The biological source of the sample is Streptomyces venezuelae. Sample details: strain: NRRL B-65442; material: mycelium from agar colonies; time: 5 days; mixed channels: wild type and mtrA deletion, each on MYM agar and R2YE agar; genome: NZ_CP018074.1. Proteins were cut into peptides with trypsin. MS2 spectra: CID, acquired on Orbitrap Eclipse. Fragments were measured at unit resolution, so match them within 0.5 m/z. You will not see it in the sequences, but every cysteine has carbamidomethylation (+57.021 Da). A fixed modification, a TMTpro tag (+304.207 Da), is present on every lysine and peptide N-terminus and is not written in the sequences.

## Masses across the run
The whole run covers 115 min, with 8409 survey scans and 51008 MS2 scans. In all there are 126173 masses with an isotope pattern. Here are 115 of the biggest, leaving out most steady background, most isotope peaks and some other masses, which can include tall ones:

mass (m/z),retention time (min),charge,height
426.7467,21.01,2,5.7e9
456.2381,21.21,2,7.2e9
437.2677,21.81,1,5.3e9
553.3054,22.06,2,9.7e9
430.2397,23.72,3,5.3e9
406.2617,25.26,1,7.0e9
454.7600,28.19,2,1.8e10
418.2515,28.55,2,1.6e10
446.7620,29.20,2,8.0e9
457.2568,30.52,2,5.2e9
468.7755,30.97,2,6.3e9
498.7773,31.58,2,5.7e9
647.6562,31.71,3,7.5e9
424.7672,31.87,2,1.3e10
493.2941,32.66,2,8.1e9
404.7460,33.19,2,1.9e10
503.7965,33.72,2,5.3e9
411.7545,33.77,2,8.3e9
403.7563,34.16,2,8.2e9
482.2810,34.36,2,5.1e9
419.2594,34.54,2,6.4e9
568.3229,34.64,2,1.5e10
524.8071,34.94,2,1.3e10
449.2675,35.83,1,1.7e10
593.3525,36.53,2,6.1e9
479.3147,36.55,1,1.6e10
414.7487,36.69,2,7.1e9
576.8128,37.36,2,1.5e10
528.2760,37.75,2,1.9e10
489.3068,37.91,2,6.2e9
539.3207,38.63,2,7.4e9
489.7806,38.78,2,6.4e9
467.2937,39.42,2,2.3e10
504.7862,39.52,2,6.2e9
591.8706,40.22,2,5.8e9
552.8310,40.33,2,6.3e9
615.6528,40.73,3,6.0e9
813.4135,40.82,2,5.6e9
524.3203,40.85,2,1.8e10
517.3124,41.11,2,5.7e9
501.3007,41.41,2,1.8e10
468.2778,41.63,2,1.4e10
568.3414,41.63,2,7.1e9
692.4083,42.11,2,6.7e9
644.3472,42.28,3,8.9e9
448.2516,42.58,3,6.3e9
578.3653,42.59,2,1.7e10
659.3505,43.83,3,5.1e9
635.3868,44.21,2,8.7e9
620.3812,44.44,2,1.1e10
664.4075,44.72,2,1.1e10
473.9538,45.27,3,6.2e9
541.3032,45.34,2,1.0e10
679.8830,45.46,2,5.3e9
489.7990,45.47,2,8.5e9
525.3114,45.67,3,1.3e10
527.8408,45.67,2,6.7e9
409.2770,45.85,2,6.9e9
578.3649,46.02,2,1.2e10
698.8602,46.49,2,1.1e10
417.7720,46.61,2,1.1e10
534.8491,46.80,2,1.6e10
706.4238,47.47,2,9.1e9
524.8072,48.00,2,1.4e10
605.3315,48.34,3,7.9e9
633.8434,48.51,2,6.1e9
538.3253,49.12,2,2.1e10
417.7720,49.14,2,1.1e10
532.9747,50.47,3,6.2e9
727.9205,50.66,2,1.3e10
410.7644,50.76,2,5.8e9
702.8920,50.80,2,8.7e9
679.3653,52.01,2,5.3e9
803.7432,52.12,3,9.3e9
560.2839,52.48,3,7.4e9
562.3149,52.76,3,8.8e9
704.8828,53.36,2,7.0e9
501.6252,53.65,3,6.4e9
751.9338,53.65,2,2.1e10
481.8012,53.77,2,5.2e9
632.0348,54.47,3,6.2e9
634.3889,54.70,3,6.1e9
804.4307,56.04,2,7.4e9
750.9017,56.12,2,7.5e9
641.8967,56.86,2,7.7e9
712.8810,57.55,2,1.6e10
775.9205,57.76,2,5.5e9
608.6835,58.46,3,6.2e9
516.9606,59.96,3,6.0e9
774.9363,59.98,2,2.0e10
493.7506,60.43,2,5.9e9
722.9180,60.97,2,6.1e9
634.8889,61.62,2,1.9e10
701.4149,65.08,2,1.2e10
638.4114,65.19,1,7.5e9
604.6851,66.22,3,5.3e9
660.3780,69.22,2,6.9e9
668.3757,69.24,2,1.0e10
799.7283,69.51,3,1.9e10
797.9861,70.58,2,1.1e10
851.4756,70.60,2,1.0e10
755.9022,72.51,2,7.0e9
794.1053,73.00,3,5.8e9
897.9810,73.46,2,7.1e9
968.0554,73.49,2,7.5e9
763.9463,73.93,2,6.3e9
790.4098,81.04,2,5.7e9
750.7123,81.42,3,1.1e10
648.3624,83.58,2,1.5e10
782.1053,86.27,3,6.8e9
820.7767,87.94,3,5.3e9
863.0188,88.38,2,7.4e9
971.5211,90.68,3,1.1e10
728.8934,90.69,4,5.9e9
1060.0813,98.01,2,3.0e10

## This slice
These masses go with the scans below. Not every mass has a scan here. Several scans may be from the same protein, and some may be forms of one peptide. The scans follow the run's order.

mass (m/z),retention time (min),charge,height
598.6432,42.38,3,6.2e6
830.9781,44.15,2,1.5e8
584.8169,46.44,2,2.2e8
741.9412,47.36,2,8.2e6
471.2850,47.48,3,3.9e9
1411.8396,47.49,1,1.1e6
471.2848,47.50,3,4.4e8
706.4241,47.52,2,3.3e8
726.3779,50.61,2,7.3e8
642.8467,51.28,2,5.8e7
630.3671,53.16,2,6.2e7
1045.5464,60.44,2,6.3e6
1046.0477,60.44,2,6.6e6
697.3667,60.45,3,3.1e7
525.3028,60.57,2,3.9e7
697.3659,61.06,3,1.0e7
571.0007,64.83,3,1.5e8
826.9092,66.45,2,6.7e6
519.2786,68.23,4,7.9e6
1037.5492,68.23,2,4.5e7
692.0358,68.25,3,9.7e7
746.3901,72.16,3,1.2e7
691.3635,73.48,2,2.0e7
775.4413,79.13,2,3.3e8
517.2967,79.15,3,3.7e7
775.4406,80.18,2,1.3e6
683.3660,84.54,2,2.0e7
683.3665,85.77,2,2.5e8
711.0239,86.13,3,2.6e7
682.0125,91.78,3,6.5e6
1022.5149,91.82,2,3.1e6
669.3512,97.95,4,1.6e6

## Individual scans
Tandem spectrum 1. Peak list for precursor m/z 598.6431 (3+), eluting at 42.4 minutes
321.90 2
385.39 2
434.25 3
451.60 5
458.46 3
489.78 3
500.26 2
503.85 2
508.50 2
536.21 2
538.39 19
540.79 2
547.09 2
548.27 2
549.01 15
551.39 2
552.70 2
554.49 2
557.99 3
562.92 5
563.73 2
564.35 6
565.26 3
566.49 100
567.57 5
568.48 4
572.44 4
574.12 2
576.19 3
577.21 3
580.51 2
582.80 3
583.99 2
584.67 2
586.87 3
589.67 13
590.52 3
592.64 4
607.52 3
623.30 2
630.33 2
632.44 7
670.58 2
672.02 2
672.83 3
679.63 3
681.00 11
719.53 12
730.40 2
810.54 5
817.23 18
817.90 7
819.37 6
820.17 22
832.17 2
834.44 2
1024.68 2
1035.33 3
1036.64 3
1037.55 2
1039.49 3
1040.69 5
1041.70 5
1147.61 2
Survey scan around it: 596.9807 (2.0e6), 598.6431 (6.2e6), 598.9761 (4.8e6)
Putative peptide: EGRPSEDAVLTCR (high, 85%)
Source protein: Polyribonucleotide nucleotidyltransferase (pnp, A0A5P2BTB1)
Fragment ions:
549.01 y4
719.53 y6
834.44 y7
1147.61 y10
681.00 y12++
434.25 b1
538.39 b7++
623.30 b9++
810.54 b12++

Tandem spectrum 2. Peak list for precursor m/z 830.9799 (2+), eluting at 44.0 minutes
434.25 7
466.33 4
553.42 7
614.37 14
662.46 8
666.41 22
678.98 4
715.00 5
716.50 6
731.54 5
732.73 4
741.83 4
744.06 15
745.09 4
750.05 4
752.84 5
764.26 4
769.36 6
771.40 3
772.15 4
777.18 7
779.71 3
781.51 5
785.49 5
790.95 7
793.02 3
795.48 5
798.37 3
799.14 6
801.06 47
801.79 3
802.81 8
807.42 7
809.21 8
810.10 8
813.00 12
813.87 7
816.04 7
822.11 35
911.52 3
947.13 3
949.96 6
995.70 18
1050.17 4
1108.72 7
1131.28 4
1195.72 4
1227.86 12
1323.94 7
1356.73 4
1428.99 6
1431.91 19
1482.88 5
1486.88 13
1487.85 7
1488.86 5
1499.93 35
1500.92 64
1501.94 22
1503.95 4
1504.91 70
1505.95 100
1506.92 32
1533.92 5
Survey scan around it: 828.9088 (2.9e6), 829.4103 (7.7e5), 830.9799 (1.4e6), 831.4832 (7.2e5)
Putative peptide: EKEISGAYR (very high, 99%)
Source protein: Polyribonucleotide nucleotidyltransferase (pnp, A0A5P2BTB1)
Fragment ions:
466.33 y4
553.42 y5
666.41 y6
795.48 y7
1227.86 y8
614.37 y8++
434.25 b1
995.70 b3
1108.72 b4
1195.72 b5
1323.94 b7
662.46 b7++
1486.88 b8
744.06 b8++
822.11 precursor-H2O++
1487.85 b8 iso1

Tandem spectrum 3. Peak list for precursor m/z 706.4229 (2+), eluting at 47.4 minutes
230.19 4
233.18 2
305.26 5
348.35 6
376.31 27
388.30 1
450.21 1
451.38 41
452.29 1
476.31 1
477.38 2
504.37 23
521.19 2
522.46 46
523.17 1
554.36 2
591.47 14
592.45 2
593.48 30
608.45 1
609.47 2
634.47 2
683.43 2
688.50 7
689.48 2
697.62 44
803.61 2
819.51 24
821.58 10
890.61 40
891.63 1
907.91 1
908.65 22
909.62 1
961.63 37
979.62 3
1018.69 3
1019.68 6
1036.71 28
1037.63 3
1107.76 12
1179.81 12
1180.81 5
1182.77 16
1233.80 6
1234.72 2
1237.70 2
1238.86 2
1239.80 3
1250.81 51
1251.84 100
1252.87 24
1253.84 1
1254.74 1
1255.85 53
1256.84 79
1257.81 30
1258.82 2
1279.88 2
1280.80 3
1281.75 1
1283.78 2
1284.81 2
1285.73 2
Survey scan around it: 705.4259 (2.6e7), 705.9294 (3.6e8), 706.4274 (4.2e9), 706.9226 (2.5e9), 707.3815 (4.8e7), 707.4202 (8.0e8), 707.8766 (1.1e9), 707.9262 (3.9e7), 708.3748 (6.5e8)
Putative peptide: AQSDLAAK (very high, 98%)
Source protein: Polyribonucleotide nucleotidyltransferase (pnp, A0A5P2BTB1)
Fragment ions:
451.38 y1
522.46 y2
593.48 y3
821.58 y5
908.65 y6
1036.71 y7
376.31 b1
504.37 b2
591.47 b3
819.51 b5
890.61 b6
961.63 b7
1018.69 y7-H2O
1019.68 y7-NH3
348.35 a1
697.62 precursor-H2O++
452.29 y1 iso1
592.45 b3 iso1
909.62 y6 iso1
1037.63 y7 iso1

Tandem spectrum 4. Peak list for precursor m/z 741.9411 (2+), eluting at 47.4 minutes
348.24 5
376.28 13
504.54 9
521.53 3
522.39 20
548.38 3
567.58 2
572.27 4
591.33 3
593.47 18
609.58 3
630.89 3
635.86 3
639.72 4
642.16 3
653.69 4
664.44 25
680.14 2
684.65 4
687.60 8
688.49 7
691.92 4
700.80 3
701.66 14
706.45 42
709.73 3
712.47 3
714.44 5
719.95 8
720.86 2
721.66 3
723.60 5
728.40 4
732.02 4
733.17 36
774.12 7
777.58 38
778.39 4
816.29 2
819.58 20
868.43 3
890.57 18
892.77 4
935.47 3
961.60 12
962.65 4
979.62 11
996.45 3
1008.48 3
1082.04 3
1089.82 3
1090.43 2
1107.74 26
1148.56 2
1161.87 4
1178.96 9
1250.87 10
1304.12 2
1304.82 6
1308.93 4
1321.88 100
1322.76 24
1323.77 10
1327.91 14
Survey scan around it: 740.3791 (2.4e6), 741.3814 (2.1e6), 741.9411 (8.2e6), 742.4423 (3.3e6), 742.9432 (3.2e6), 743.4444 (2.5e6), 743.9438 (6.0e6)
Relative to scan 3, the neutral mass is about 71.04 Da heavier. The peaks in common include scan 3's b1, b3, b5, b6 and b7. Shifted by that mass: scan 3's y1 to 522.39 (y2 here), y2 to 593.47 (y3 here), y3 to 664.44 (y4 here), y6 to 979.62 (y7 here), y7 to 1107.74 (y8 here).
Putative peptide: AQSDLAAKA (very high, 99%)
Source protein: Polyribonucleotide nucleotidyltransferase (pnp, A0A5P2BTB1)
Fragment ions:
522.39 y2
593.47 y3
664.44 y4
777.58 y5
979.62 y7
1107.74 y8
376.28 b1
591.33 b3
706.45 b4
819.58 b5
890.57 b6
961.60 b7
348.24 a1
504.54 b2 or y2-H2O
733.17 precursor-H2O++
778.39 y5 iso1

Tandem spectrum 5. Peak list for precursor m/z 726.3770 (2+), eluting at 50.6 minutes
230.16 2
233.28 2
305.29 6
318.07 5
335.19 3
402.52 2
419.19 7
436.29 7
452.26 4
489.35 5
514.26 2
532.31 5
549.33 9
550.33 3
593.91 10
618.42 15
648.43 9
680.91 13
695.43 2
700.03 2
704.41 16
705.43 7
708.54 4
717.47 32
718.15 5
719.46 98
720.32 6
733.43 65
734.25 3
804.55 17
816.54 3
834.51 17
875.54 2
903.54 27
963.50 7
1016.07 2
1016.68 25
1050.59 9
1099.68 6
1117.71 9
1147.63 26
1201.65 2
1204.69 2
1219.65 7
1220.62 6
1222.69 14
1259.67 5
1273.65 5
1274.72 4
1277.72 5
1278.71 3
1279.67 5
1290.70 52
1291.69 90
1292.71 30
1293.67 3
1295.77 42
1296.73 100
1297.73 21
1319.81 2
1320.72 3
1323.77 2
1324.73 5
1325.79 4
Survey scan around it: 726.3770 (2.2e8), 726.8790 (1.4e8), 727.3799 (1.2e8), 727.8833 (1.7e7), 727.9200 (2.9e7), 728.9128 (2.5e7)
Against scan 1, this peptide measures about 342.17 Da lighter. Recurring here: that scan's y4, y6 and y7.
Putative peptide: PSEDAVLTCR (very high, 99%)
Source protein: Polyribonucleotide nucleotidyltransferase (pnp, A0A5P2BTB1)
Fragment ions:
335.19 y2
436.29 y3
549.33 y4
648.43 y5
719.46 y6
834.51 y7
963.50 y8
1050.59 y9
489.35 b2
618.42 b3
733.43 b4
804.55 b5
903.54 b6
1016.68 b7
1117.71 b8
1277.72 b9
419.19 y3-NH3
532.31 y4-NH3
816.54 y7-H2O
1099.68 b8-H2O
1259.67 b9-H2O
875.54 a6
717.47 precursor-H2O++
550.33 y4 iso1
720.32 y6 iso1
734.25 b4 iso1
1278.71 b9 iso1

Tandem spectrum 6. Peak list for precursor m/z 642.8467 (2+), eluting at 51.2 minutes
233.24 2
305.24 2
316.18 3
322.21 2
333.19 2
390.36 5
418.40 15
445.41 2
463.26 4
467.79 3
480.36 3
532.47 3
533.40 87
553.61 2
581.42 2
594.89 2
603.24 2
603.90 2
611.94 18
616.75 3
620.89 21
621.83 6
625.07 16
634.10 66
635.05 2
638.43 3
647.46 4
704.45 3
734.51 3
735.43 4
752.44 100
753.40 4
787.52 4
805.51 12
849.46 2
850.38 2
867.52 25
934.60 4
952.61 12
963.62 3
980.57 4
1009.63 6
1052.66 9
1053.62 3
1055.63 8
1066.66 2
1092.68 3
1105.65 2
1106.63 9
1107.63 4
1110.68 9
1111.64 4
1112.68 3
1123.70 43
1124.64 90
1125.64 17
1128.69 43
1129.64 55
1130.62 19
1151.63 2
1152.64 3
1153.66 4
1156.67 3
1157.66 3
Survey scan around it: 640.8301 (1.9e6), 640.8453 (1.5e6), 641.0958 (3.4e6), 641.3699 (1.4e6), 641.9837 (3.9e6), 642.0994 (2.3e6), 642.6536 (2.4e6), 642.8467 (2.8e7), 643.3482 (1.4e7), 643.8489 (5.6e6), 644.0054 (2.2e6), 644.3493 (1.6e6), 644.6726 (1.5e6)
Putative peptide: IDNGTFGTR (very high, 99%)
Source protein: Polyribonucleotide nucleotidyltransferase (pnp, A0A5P2BTB1)
Fragment ions:
480.36 y4
638.43 y6
752.44 y7
867.52 y8
418.40 b1
533.40 b2
647.46 b3
704.45 b4
805.51 b5
952.61 b6
1009.63 b7
1110.68 b8
316.18 y3-NH3
463.26 y4-NH3
734.51 y7-H2O
735.43 y7-NH3
849.46 y8-H2O
787.52 b5-H2O
934.60 b6-H2O
1092.68 b8-H2O
390.36 a1
634.10 precursor-H2O++
753.40 y7 iso1
1111.64 b8 iso1

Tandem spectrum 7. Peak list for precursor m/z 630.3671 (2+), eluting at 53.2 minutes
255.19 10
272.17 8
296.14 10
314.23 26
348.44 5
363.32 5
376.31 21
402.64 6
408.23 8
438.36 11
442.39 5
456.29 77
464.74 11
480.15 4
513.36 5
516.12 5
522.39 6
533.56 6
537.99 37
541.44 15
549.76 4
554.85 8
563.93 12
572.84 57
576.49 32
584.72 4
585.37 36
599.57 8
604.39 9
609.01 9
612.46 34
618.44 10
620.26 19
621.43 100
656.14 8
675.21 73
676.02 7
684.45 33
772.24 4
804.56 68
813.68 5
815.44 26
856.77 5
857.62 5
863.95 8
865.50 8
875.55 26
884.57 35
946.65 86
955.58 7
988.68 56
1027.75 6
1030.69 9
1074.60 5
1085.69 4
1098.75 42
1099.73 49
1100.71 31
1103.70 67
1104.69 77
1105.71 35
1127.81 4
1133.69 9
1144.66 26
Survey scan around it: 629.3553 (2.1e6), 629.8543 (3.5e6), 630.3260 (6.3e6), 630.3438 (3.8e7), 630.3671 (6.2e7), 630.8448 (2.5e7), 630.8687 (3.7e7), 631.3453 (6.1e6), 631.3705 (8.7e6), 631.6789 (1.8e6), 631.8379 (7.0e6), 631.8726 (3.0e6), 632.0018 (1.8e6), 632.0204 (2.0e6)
Putative peptide: AAEVEAIPR (very high, 99%)
Source protein: Polyribonucleotide nucleotidyltransferase (pnp, A0A5P2BTB1)
Fragment ions:
272.17 y2
456.29 y4
585.37 y5
684.45 y6
884.57 y8
376.31 b1
576.49 b3
804.56 b5
875.55 b6
988.68 b7
1085.69 b8
255.19 y2-NH3
438.36 y4-H2O
857.62 b6-H2O
348.44 a1
621.43 precursor-H2O++

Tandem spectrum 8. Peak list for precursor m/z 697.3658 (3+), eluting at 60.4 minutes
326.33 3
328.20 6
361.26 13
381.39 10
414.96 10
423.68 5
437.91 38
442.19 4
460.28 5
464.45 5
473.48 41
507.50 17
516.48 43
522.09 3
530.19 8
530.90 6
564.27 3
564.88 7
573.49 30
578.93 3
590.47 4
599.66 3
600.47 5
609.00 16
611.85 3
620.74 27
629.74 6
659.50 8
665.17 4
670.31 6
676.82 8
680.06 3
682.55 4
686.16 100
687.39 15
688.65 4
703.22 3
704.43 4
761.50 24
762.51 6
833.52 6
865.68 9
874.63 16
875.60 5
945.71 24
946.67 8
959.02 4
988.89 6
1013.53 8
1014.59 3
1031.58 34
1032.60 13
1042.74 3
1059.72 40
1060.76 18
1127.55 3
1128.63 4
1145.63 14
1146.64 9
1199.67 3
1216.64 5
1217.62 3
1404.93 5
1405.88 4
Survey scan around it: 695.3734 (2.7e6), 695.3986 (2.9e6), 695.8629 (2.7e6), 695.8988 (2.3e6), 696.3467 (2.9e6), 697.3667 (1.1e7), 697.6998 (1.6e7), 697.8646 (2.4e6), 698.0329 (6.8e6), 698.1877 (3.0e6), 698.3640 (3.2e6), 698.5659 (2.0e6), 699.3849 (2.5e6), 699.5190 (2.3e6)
Putative peptide: ATINGIANPTM(ox)PEVGER (very high, 99%)
Source protein: Polyribonucleotide nucleotidyltransferase (pnp, A0A5P2BTB1)
Fragment ions:
361.26 y3
460.28 y4
833.52 y7
1031.58 y9
516.48 y9++
1145.63 y10
573.49 y10++
1216.64 y11
609.00 y11++
590.47 b3
704.43 b4
761.50 b5
381.39 b5++
874.63 b6
437.91 b6++
945.71 b7
473.48 b7++
1059.72 b8
578.93 b9++
1404.93 b11
865.68 b14++
1013.53 y9-H2O
507.50 y9-H2O++
1127.55 y10-H2O
1128.63 y10-NH3
1199.67 y11-NH3
762.51 b5 iso1
875.60 b6 iso1
946.67 b7 iso1
1032.60 y9 iso1
1060.76 b8 iso1
1146.64 y10 iso1
1217.62 y11 iso1
1405.88 b11 iso1

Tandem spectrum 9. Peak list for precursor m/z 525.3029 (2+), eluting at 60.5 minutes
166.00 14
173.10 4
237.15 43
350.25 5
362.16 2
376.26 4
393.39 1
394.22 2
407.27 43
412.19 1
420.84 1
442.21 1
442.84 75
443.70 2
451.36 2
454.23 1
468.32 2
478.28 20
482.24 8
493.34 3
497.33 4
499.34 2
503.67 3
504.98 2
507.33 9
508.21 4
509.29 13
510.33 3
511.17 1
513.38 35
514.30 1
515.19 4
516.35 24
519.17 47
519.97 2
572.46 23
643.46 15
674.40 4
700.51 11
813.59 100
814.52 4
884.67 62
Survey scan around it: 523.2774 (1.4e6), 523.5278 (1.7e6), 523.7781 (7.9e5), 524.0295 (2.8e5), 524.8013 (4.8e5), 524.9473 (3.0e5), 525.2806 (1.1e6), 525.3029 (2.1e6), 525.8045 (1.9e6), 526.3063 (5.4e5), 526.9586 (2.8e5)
Putative peptide: APVAGIAM(ox) (very high, 99%)
Source protein: a variant or close relative of Polyribonucleotide nucleotidyltransferase (pnp, A0A5P2BTB1)
Fragment ions:
166.00 y1
237.15 y2
350.25 y3
407.27 y4
478.28 y5
674.40 y7
376.26 b1
572.46 b3
643.46 b4
700.51 b5
813.59 b6
884.67 b7
516.35 precursor-H2O++
814.52 b6 iso1

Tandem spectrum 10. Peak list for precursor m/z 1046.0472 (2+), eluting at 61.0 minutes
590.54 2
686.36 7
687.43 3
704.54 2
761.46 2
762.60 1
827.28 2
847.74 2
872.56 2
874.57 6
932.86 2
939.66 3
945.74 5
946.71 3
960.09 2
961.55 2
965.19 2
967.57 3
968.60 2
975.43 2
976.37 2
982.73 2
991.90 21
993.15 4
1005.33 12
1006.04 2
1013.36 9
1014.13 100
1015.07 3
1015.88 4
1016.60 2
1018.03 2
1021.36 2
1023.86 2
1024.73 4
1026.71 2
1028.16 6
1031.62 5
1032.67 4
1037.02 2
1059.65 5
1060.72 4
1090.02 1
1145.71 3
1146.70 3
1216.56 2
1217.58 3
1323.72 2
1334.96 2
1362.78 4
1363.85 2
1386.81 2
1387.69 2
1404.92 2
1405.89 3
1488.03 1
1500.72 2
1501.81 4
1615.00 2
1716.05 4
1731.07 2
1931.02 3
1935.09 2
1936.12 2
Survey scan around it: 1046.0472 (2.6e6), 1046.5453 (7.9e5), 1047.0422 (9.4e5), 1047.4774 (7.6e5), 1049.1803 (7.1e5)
Putative peptide: ATINGIANPTM(ox)PEVGER with an M+1 precursor (very high, 98%)
Source protein: Polyribonucleotide nucleotidyltransferase (pnp, A0A5P2BTB1)
Fragment ions:
1145.71 y10
761.46 b5
874.57 b6
945.74 b7
1059.65 b8
1501.81 b12
1013.36 y9-H2O
1387.69 b11-NH3
762.60 b5 iso1
946.71 b7 iso1

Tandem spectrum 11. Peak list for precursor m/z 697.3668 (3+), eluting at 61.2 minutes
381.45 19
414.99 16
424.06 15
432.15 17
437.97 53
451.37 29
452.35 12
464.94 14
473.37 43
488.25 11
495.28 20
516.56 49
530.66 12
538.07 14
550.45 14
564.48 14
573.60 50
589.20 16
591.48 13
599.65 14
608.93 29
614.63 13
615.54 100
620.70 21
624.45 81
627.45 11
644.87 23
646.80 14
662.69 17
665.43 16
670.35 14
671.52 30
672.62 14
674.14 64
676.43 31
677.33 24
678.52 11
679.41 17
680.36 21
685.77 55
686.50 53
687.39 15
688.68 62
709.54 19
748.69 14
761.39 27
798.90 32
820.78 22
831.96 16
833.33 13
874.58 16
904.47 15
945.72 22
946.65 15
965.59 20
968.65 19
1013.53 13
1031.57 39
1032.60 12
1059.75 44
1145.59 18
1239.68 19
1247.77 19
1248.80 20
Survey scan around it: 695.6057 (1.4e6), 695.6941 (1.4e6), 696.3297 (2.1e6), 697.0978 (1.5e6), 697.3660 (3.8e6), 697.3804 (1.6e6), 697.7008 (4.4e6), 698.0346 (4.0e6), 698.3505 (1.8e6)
Same precursor as scan 8. Shared peaks include that scan's b7, b7++, b8, y9, y9++, y10, y10++ and y11++.
Putative peptide: ATINGIANPTM(ox)PEVGER (high, 90%)
Source protein: Polyribonucleotide nucleotidyltransferase (pnp, A0A5P2BTB1)
Fragment ions:
686.50 y6
1031.57 y9
516.56 y9++
1145.59 y10
573.60 y10++
608.93 y11++
665.43 y12++
874.58 b6
945.72 b7
473.37 b7++
1059.75 b8
530.66 b8++
687.39 y6 iso1
946.65 b7 iso1
1032.60 y9 iso1

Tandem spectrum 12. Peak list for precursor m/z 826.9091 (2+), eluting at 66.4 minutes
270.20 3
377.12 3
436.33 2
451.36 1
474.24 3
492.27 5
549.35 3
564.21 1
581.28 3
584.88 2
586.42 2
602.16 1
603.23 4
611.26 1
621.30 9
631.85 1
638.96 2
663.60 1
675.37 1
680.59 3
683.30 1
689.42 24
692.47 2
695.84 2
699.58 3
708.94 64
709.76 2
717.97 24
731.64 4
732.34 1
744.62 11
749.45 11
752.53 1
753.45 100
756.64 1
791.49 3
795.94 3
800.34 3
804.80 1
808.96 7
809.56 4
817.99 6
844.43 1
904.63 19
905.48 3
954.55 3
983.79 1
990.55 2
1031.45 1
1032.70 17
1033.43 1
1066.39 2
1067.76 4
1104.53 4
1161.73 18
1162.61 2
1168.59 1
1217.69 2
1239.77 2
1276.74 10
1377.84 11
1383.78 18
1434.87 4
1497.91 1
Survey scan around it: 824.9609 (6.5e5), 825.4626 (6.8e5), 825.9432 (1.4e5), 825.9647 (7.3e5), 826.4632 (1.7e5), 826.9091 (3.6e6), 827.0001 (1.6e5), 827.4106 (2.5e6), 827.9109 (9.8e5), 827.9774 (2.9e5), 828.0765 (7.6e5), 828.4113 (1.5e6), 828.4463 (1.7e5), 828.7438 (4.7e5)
Putative peptide: MINQIQEDTGAE (very high, 99%)
Source protein: a variant or close relative of Polyribonucleotide nucleotidyltransferase (pnp, A0A5P2BTB1)
Fragment ions:
377.12 y4
492.27 y5
621.30 y6
749.45 y7
1104.53 y10
1217.69 y11
436.33 b1
549.35 b2
791.49 b4
904.63 b5
1032.70 b6
1161.73 b7
1276.74 b8
1377.84 b9
1434.87 b10
474.24 y5-H2O
603.23 y6-H2O
844.43 y8-H2O
817.99 precursor-H2O++
905.48 b5 iso1
1162.61 b7 iso1

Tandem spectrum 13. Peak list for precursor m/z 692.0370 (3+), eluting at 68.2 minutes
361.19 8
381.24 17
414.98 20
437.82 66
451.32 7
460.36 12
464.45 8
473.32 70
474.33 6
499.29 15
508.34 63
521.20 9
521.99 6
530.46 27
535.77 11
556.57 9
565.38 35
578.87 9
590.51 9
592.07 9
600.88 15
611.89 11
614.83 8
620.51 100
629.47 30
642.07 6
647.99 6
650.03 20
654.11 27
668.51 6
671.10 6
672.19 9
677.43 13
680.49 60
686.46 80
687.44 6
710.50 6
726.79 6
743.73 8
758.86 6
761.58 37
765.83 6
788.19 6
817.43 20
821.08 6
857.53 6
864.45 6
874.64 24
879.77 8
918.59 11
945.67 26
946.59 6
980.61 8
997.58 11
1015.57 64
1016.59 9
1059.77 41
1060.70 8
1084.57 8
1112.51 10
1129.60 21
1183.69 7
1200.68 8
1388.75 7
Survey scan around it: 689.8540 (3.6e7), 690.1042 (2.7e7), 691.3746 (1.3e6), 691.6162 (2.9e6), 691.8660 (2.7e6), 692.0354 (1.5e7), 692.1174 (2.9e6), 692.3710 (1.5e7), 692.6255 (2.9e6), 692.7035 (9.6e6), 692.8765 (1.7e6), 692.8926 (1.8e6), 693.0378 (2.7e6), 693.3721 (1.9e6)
Relative to scan 8, this peptide measures about 15.99 Da lighter. Shared peaks include scan 8's b5, b6, b6++, b7, b8, b9++, y3 and y4. Moved by the same mass, divided by the ion's charge: that scan's b11 to 1388.75, y7 to 817.43, y9 to 1015.57, y9++ to 508.34, y10 to 1129.60.
Putative peptide: ATINGIANPTMPEVGER (very high, 99%)
Source protein: Polyribonucleotide nucleotidyltransferase (pnp, A0A5P2BTB1)
Fragment ions:
361.19 y3
460.36 y4
686.46 y6
817.43 y7
918.59 y8
1015.57 y9
508.34 y9++
1129.60 y10
565.38 y10++
1200.68 y11
600.88 y11++
590.51 b3
761.58 b5
874.64 b6
437.82 b6++
945.67 b7
1059.77 b8
530.46 b8++
578.87 b9++
629.47 b10++
1388.75 b11
668.51 y6-H2O
997.58 y9-H2O
499.29 y9-H2O++
556.57 y10-H2O++
1183.69 y11-NH3
592.07 y11-H2O++
620.51 b10-H2O++
946.59 b7 iso1
1016.59 y9 iso1
1060.70 b8 iso1

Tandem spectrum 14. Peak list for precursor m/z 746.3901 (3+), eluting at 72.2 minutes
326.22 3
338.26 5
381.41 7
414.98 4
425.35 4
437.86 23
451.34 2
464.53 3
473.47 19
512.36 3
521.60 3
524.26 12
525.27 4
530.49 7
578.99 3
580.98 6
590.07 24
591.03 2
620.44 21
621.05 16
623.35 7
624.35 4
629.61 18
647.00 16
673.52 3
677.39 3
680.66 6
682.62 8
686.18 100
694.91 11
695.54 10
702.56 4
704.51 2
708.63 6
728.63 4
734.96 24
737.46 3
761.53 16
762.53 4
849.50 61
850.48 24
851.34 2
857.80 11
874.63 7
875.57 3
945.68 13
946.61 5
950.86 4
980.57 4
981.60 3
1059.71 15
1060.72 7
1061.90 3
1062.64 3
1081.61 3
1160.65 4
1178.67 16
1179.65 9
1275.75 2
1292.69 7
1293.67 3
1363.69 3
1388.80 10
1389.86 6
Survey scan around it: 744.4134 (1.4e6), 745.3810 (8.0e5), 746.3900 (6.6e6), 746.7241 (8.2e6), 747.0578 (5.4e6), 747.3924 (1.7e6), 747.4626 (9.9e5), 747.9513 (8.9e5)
Compared with scan 13, the neutral mass is about 163.06 Da heavier. Recurring here: that scan's b5, b6, b6++, b7, b8, b9++, b10++ and b11. Moved by the same mass: that scan's y3 to 524.26 (y4 here), y4 to 623.35 (y5 here), y6 to 849.50 (y7 here), y7 to 980.57 (y8 here), y8 to 1081.61 (y9 here).
Putative peptide: ATINGIANPTMPEVGERY (very high, 99%)
Source protein: Polyribonucleotide nucleotidyltransferase (pnp, A0A5P2BTB1)
Fragment ions:
338.26 y2
524.26 y4
623.35 y5
849.50 y7
425.35 y7++
980.57 y8
1081.61 y9
1178.67 y10
590.07 y10++
1292.69 y11
647.00 y11++
1363.69 y12
682.62 y12++
704.51 b4
761.53 b5
874.63 b6
437.86 b6++
945.68 b7
473.47 b7++
1059.71 b8
578.99 b9++
629.61 b10++
1388.80 b11
694.91 b11++
857.80 b14++
1160.65 y10-H2O
620.44 b10-H2O++
686.18 b11-H2O++
525.27 y4 iso1
624.35 y5 iso1
762.53 b5 iso1
850.48 y7 iso1
875.57 b6 iso1
946.61 b7 iso1
981.60 y8 iso1
1060.72 b8 iso1
1179.65 y10 iso1
1293.67 y11 iso1
1389.86 b11 iso1

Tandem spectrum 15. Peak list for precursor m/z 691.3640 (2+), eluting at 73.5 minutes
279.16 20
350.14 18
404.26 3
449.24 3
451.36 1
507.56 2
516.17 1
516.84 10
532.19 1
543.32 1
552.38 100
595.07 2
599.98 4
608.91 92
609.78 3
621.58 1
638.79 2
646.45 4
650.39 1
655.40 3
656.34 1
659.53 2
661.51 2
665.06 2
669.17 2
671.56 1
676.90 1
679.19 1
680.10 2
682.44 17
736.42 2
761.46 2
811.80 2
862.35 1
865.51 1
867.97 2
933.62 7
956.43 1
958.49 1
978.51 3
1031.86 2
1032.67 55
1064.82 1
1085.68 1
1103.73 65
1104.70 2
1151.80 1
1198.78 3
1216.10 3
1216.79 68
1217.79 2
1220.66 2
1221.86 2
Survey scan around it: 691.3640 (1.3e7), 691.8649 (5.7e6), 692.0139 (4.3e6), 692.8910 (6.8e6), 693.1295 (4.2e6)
Putative peptide: VLEDGDVAIM(ox) (very high, 99%)
Source protein: Polyribonucleotide nucleotidyltransferase (pnp, A0A5P2BTB1)
Fragment ions:
279.16 y2
350.14 y3
449.24 y4
736.42 y7
978.51 y9
404.26 b1
646.45 b3
933.62 b6
1032.67 b7
1103.73 b8
1216.79 b9
1198.78 b9-H2O
682.44 precursor-H2O++
1104.70 b8 iso1
1217.79 b9 iso1

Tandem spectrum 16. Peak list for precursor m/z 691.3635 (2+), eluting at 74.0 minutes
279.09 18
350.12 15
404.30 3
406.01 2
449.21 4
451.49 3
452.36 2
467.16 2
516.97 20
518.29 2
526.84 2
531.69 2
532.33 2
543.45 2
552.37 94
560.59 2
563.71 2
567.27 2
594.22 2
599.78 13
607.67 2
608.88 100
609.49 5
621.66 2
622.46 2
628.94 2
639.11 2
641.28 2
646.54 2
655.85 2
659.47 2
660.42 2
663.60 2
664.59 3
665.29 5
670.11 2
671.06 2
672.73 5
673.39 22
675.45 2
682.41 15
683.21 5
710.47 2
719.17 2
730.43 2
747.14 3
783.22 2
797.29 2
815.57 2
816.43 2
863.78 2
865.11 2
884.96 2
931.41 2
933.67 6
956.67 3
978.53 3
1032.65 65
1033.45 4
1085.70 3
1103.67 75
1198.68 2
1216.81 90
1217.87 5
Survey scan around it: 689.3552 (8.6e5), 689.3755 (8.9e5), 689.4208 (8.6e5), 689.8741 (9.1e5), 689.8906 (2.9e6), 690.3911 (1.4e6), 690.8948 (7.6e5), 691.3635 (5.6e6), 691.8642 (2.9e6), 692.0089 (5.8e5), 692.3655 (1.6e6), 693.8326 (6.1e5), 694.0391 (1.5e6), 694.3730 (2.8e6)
Same precursor as scan 15. Recurring here: scan 15's b6, b7, b8, b9, y2, y3, y4 and y9.
Putative peptide: VLEDGDVAIM(ox) (very high, 99%)
Source protein: Polyribonucleotide nucleotidyltransferase (pnp, A0A5P2BTB1)
Fragment ions:
279.09 y2
350.12 y3
449.21 y4
978.53 y9
404.30 b1
933.67 b6
1032.65 b7
1103.67 b8
1216.81 b9
1085.70 b8-H2O
1198.68 b9-H2O
682.41 precursor-H2O++
1033.45 b7 iso1
1217.87 b9 iso1

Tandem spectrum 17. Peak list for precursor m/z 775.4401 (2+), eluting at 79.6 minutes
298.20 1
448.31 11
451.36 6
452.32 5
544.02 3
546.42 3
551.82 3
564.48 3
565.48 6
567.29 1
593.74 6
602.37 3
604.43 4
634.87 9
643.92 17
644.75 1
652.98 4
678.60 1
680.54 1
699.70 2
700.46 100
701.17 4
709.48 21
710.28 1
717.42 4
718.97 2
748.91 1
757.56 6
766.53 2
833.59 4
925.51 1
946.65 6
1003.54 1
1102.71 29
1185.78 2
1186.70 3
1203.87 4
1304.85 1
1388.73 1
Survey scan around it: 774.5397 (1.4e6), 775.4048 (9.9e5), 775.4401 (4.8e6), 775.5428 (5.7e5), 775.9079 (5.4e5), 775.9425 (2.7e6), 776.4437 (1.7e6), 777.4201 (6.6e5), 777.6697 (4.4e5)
Putative peptide: GETQILGVTTLN (very high, 99%)
Source protein: Polyribonucleotide nucleotidyltransferase (pnp, A0A5P2BTB1)
Fragment ions:
448.31 y4
604.43 y6
717.42 y7
833.59 b5
946.65 b6
1102.71 b8
1203.87 b9
1304.85 b10
700.46 y7-NH3
1185.78 b9-H2O
1186.70 b9-NH3
564.48 a3

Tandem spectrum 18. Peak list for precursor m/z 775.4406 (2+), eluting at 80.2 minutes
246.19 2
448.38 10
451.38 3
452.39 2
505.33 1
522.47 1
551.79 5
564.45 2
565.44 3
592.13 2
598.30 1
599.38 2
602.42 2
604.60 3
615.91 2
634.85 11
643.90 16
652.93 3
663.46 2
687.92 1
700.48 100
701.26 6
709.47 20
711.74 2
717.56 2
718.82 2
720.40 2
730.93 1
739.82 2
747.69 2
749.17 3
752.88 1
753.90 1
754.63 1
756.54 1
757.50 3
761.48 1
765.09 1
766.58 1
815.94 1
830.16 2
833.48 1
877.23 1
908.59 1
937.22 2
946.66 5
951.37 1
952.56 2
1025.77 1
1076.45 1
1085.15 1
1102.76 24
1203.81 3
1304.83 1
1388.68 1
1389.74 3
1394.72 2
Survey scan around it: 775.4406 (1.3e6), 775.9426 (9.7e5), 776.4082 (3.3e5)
The same precursor as scan 17. Recurring here: scan 17's b6, b8, b9, y4 and y6.
Putative peptide: GETQILGVTTLN (very high, 99%)
Source protein: Polyribonucleotide nucleotidyltransferase (pnp, A0A5P2BTB1)
Fragment ions:
448.38 y4
604.60 y6
946.66 b6
1102.76 b8
1203.81 b9
700.48 y7-NH3
564.45 a3

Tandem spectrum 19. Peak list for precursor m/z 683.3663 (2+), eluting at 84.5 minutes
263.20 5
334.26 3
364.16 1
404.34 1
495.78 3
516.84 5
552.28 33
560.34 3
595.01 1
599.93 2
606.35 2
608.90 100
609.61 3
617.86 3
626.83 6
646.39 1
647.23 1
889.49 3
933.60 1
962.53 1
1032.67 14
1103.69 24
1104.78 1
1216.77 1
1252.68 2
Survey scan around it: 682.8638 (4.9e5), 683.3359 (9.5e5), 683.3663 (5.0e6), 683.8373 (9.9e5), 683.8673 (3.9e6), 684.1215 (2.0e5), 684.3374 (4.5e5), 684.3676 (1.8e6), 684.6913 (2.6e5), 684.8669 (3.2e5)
Compared with scan 16, the neutral mass is about 15.99 Da lighter. Recurring here: scan 16's b1, b6, b7, b8 and b9. Moved by the same mass: that scan's y2 to 263.20, y3 to 334.26.
Putative peptide: VLEDGDVAIM (very high, 99%)
Source protein: Polyribonucleotide nucleotidyltransferase (pnp, A0A5P2BTB1)
Fragment ions:
263.20 y2
334.26 y3
404.34 b1
933.60 b6
1032.67 b7
1103.69 b8
1216.77 b9
1104.78 b8 iso1

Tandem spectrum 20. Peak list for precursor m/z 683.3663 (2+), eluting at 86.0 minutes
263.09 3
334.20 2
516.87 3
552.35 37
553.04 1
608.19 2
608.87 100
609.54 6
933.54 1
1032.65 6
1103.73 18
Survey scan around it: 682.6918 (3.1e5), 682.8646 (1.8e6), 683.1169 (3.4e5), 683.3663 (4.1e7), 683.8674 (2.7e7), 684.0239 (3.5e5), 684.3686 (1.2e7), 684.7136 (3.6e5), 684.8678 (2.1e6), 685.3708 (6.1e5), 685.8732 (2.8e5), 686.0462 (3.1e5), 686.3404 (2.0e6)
Same precursor as scan 19. Recurring here: that scan's b6, b7, b8, y2 and y3.
Putative peptide: VLEDGDVAIM (high, 90%)
Source protein: Polyribonucleotide nucleotidyltransferase (pnp, A0A5P2BTB1)
Fragment ions:
263.09 y2
334.20 y3
933.54 b6
1032.65 b7
1103.73 b8

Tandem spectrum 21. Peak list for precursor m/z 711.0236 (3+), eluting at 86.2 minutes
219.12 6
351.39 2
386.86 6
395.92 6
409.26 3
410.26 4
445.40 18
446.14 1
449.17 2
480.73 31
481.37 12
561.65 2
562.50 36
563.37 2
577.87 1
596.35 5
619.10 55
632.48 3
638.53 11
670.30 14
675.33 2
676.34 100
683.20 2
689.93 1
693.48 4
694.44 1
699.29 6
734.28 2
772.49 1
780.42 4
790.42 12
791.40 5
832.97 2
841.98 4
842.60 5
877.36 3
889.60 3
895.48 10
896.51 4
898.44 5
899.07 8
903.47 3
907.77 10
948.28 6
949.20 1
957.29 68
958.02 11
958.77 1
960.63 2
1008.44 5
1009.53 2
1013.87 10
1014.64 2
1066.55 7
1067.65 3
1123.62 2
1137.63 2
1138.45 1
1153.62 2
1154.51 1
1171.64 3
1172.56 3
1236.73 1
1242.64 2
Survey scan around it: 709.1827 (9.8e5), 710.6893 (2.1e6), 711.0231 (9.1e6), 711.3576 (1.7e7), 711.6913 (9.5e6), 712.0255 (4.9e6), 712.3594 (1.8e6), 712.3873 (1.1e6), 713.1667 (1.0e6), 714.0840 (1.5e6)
Putative peptide: QAAGSAVAYLDDDTMVLS (high, 90%)
Source protein: Polyribonucleotide nucleotidyltransferase (pnp, A0A5P2BTB1)
Fragment ions:
219.12 y2
780.42 y7
895.48 y8
1008.44 y9
1171.64 y10
1242.64 y11
632.48 b4
790.42 b6
889.60 b7
445.40 b7++
960.63 b8
480.73 b8++
1123.62 b9
562.50 b9++
1236.73 b10
619.10 b10++
676.34 b11++
841.98 b14++
907.77 b15++
957.29 b16++
1013.87 b17++
877.36 y8-H2O
898.44 b15-H2O++
896.51 y8 iso1
1009.53 y9 iso1
1172.56 y10 iso1

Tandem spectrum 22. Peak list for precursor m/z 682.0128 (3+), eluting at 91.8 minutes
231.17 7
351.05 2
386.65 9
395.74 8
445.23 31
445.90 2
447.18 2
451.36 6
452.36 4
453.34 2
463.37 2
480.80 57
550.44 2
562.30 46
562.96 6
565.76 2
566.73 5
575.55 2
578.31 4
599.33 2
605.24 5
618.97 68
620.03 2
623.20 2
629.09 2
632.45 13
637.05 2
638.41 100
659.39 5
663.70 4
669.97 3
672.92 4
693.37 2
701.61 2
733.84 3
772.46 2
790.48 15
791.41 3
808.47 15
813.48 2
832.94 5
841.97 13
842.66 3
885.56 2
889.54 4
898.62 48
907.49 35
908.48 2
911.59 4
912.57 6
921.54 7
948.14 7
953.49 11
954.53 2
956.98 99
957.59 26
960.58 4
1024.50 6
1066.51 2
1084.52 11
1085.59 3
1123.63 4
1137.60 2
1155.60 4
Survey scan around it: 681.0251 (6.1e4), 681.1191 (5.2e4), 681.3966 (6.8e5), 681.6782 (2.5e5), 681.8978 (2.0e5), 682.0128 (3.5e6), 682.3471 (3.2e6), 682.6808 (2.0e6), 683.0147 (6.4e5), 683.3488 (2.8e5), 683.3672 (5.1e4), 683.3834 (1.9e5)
Relative to scan 21, the neutral mass is about 87.03 Da lighter. The peaks in common include scan 21's b8, b8++, b9, b9++, b10++, b14++, b15++ and b16++. Shifted by that mass: scan 21's y7 to 693.37 (y6 here), y8 to 808.47 (y7 here), y9 to 921.54 (y8 here), y10 to 1084.52 (y9 here), y11 to 1155.60 (y10 here).
Putative peptide: QAAGSAVAYLDDDTMVL (high, 90%)
Source protein: Polyribonucleotide nucleotidyltransferase (pnp, A0A5P2BTB1)
Fragment ions:
231.17 y2
463.37 y4
578.31 y5
693.37 y6
808.47 y7
921.54 y8
1084.52 y9
1155.60 y10
632.45 b4
790.48 b6
889.54 b7
960.58 b8
480.80 b8++
1123.63 b9
562.30 b9++
618.97 b10++
841.97 b14++
907.49 b15++
956.98 b16++
1066.51 y9-H2O
832.94 b14-H2O++
898.62 b15-H2O++
948.14 b16-H2O++
445.23 b7++ or y4-H2O
1085.59 y9 iso1

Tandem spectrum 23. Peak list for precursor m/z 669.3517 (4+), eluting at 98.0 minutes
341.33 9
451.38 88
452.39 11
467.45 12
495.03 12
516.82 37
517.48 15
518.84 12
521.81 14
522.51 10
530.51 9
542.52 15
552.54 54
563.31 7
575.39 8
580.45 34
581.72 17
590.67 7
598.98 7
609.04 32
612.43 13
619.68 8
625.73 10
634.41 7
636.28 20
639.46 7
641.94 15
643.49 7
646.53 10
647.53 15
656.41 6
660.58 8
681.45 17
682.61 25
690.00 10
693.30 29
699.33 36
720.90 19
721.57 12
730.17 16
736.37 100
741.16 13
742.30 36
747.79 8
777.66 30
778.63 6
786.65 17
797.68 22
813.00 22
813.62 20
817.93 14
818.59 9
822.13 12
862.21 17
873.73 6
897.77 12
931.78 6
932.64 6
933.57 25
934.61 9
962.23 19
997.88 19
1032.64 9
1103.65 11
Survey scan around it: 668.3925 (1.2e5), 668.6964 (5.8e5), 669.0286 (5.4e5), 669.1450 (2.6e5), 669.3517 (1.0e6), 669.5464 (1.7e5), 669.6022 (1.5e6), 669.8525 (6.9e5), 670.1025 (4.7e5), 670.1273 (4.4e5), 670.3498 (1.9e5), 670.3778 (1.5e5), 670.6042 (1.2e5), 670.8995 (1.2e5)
Against scan 15, this peptide measures about 1292.66 Da heavier. The peaks in common include scan 15's b3, b6, b7 and b8.
Putative peptide: VLEDGDVAIM(ox)MVEAEATEK (high, 90%); alternatively VLEDGDVAIMM(ox)VEAEATEK (very low, 10%)
Source protein: Polyribonucleotide nucleotidyltransferase (pnp, A0A5P2BTB1)
Fragment ions, taking the likeliest candidate:
451.38 y1
580.45 y2
681.45 y3
341.33 y3++
656.41 y9++
730.17 y10++
786.65 y11++
822.13 y12++
517.48 b2
646.53 b3
818.59 b5
933.57 b6
1032.64 b7
516.82 b7++
1103.65 b8
552.54 b8++
609.04 b9++
682.61 b10++
797.68 b12++
862.21 b13++
897.77 b14++
962.23 b15++
997.88 b16++
563.31 y2-NH3
452.39 y1 iso1
934.61 b6 iso1

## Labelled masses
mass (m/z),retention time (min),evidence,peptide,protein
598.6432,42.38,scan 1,EGRPSEDAVLTCR,pnp
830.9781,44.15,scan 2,EKEISGAYR,pnp
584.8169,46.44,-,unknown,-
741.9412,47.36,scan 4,AQSDLAAKA,pnp
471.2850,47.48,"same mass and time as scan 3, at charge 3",AQSDLAAK,pnp
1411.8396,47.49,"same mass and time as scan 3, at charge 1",AQSDLAAK,pnp
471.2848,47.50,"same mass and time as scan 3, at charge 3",AQSDLAAK,pnp
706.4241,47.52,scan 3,AQSDLAAK,pnp
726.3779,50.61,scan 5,PSEDAVLTCR,pnp
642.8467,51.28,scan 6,IDNGTFGTR,pnp
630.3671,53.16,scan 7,AAEVEAIPR,pnp
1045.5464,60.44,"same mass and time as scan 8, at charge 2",ATINGIANPTM(ox)PEVGER,pnp
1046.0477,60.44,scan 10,ATINGIANPTM(ox)PEVGER with an M+1 precursor,pnp
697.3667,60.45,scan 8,ATINGIANPTM(ox)PEVGER,pnp
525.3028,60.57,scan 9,APVAGIAM(ox),a variant or close relative of pnp
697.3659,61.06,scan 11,ATINGIANPTM(ox)PEVGER,pnp
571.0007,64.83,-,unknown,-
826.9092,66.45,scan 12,MINQIQEDTGAE,a variant or close relative of pnp
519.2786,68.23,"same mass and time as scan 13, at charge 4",ATINGIANPTMPEVGER,pnp
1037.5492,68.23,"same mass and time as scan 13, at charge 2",ATINGIANPTMPEVGER,pnp
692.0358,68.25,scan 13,ATINGIANPTMPEVGER,pnp
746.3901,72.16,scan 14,ATINGIANPTMPEVGERY,pnp
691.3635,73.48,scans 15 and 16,VLEDGDVAIM(ox),pnp
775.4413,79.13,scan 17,GETQILGVTTLN,pnp
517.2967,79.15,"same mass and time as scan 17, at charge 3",GETQILGVTTLN,pnp
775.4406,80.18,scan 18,GETQILGVTTLN,pnp
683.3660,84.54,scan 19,VLEDGDVAIM,pnp
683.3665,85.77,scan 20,VLEDGDVAIM,pnp
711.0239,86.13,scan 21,QAAGSAVAYLDDDTMVLS,pnp
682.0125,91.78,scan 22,QAAGSAVAYLDDDTMVL,pnp
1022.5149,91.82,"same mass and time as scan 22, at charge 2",QAAGSAVAYLDDDTMVL,pnp
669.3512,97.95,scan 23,VLEDGDVAIM(ox)MVEAEATEK (site uncertain),pnp

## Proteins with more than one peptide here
- Scans 1, 2, 3, 4, 5, 6, 7, 8, 9, 10, 11, 12, 13, 14, 15, 16, 17, 18, 19, 20, 21, 22 and 23: 16 peptides of Polyribonucleotide nucleotidyltransferase (pnp, A0A5P2BTB1) or of its close relatives.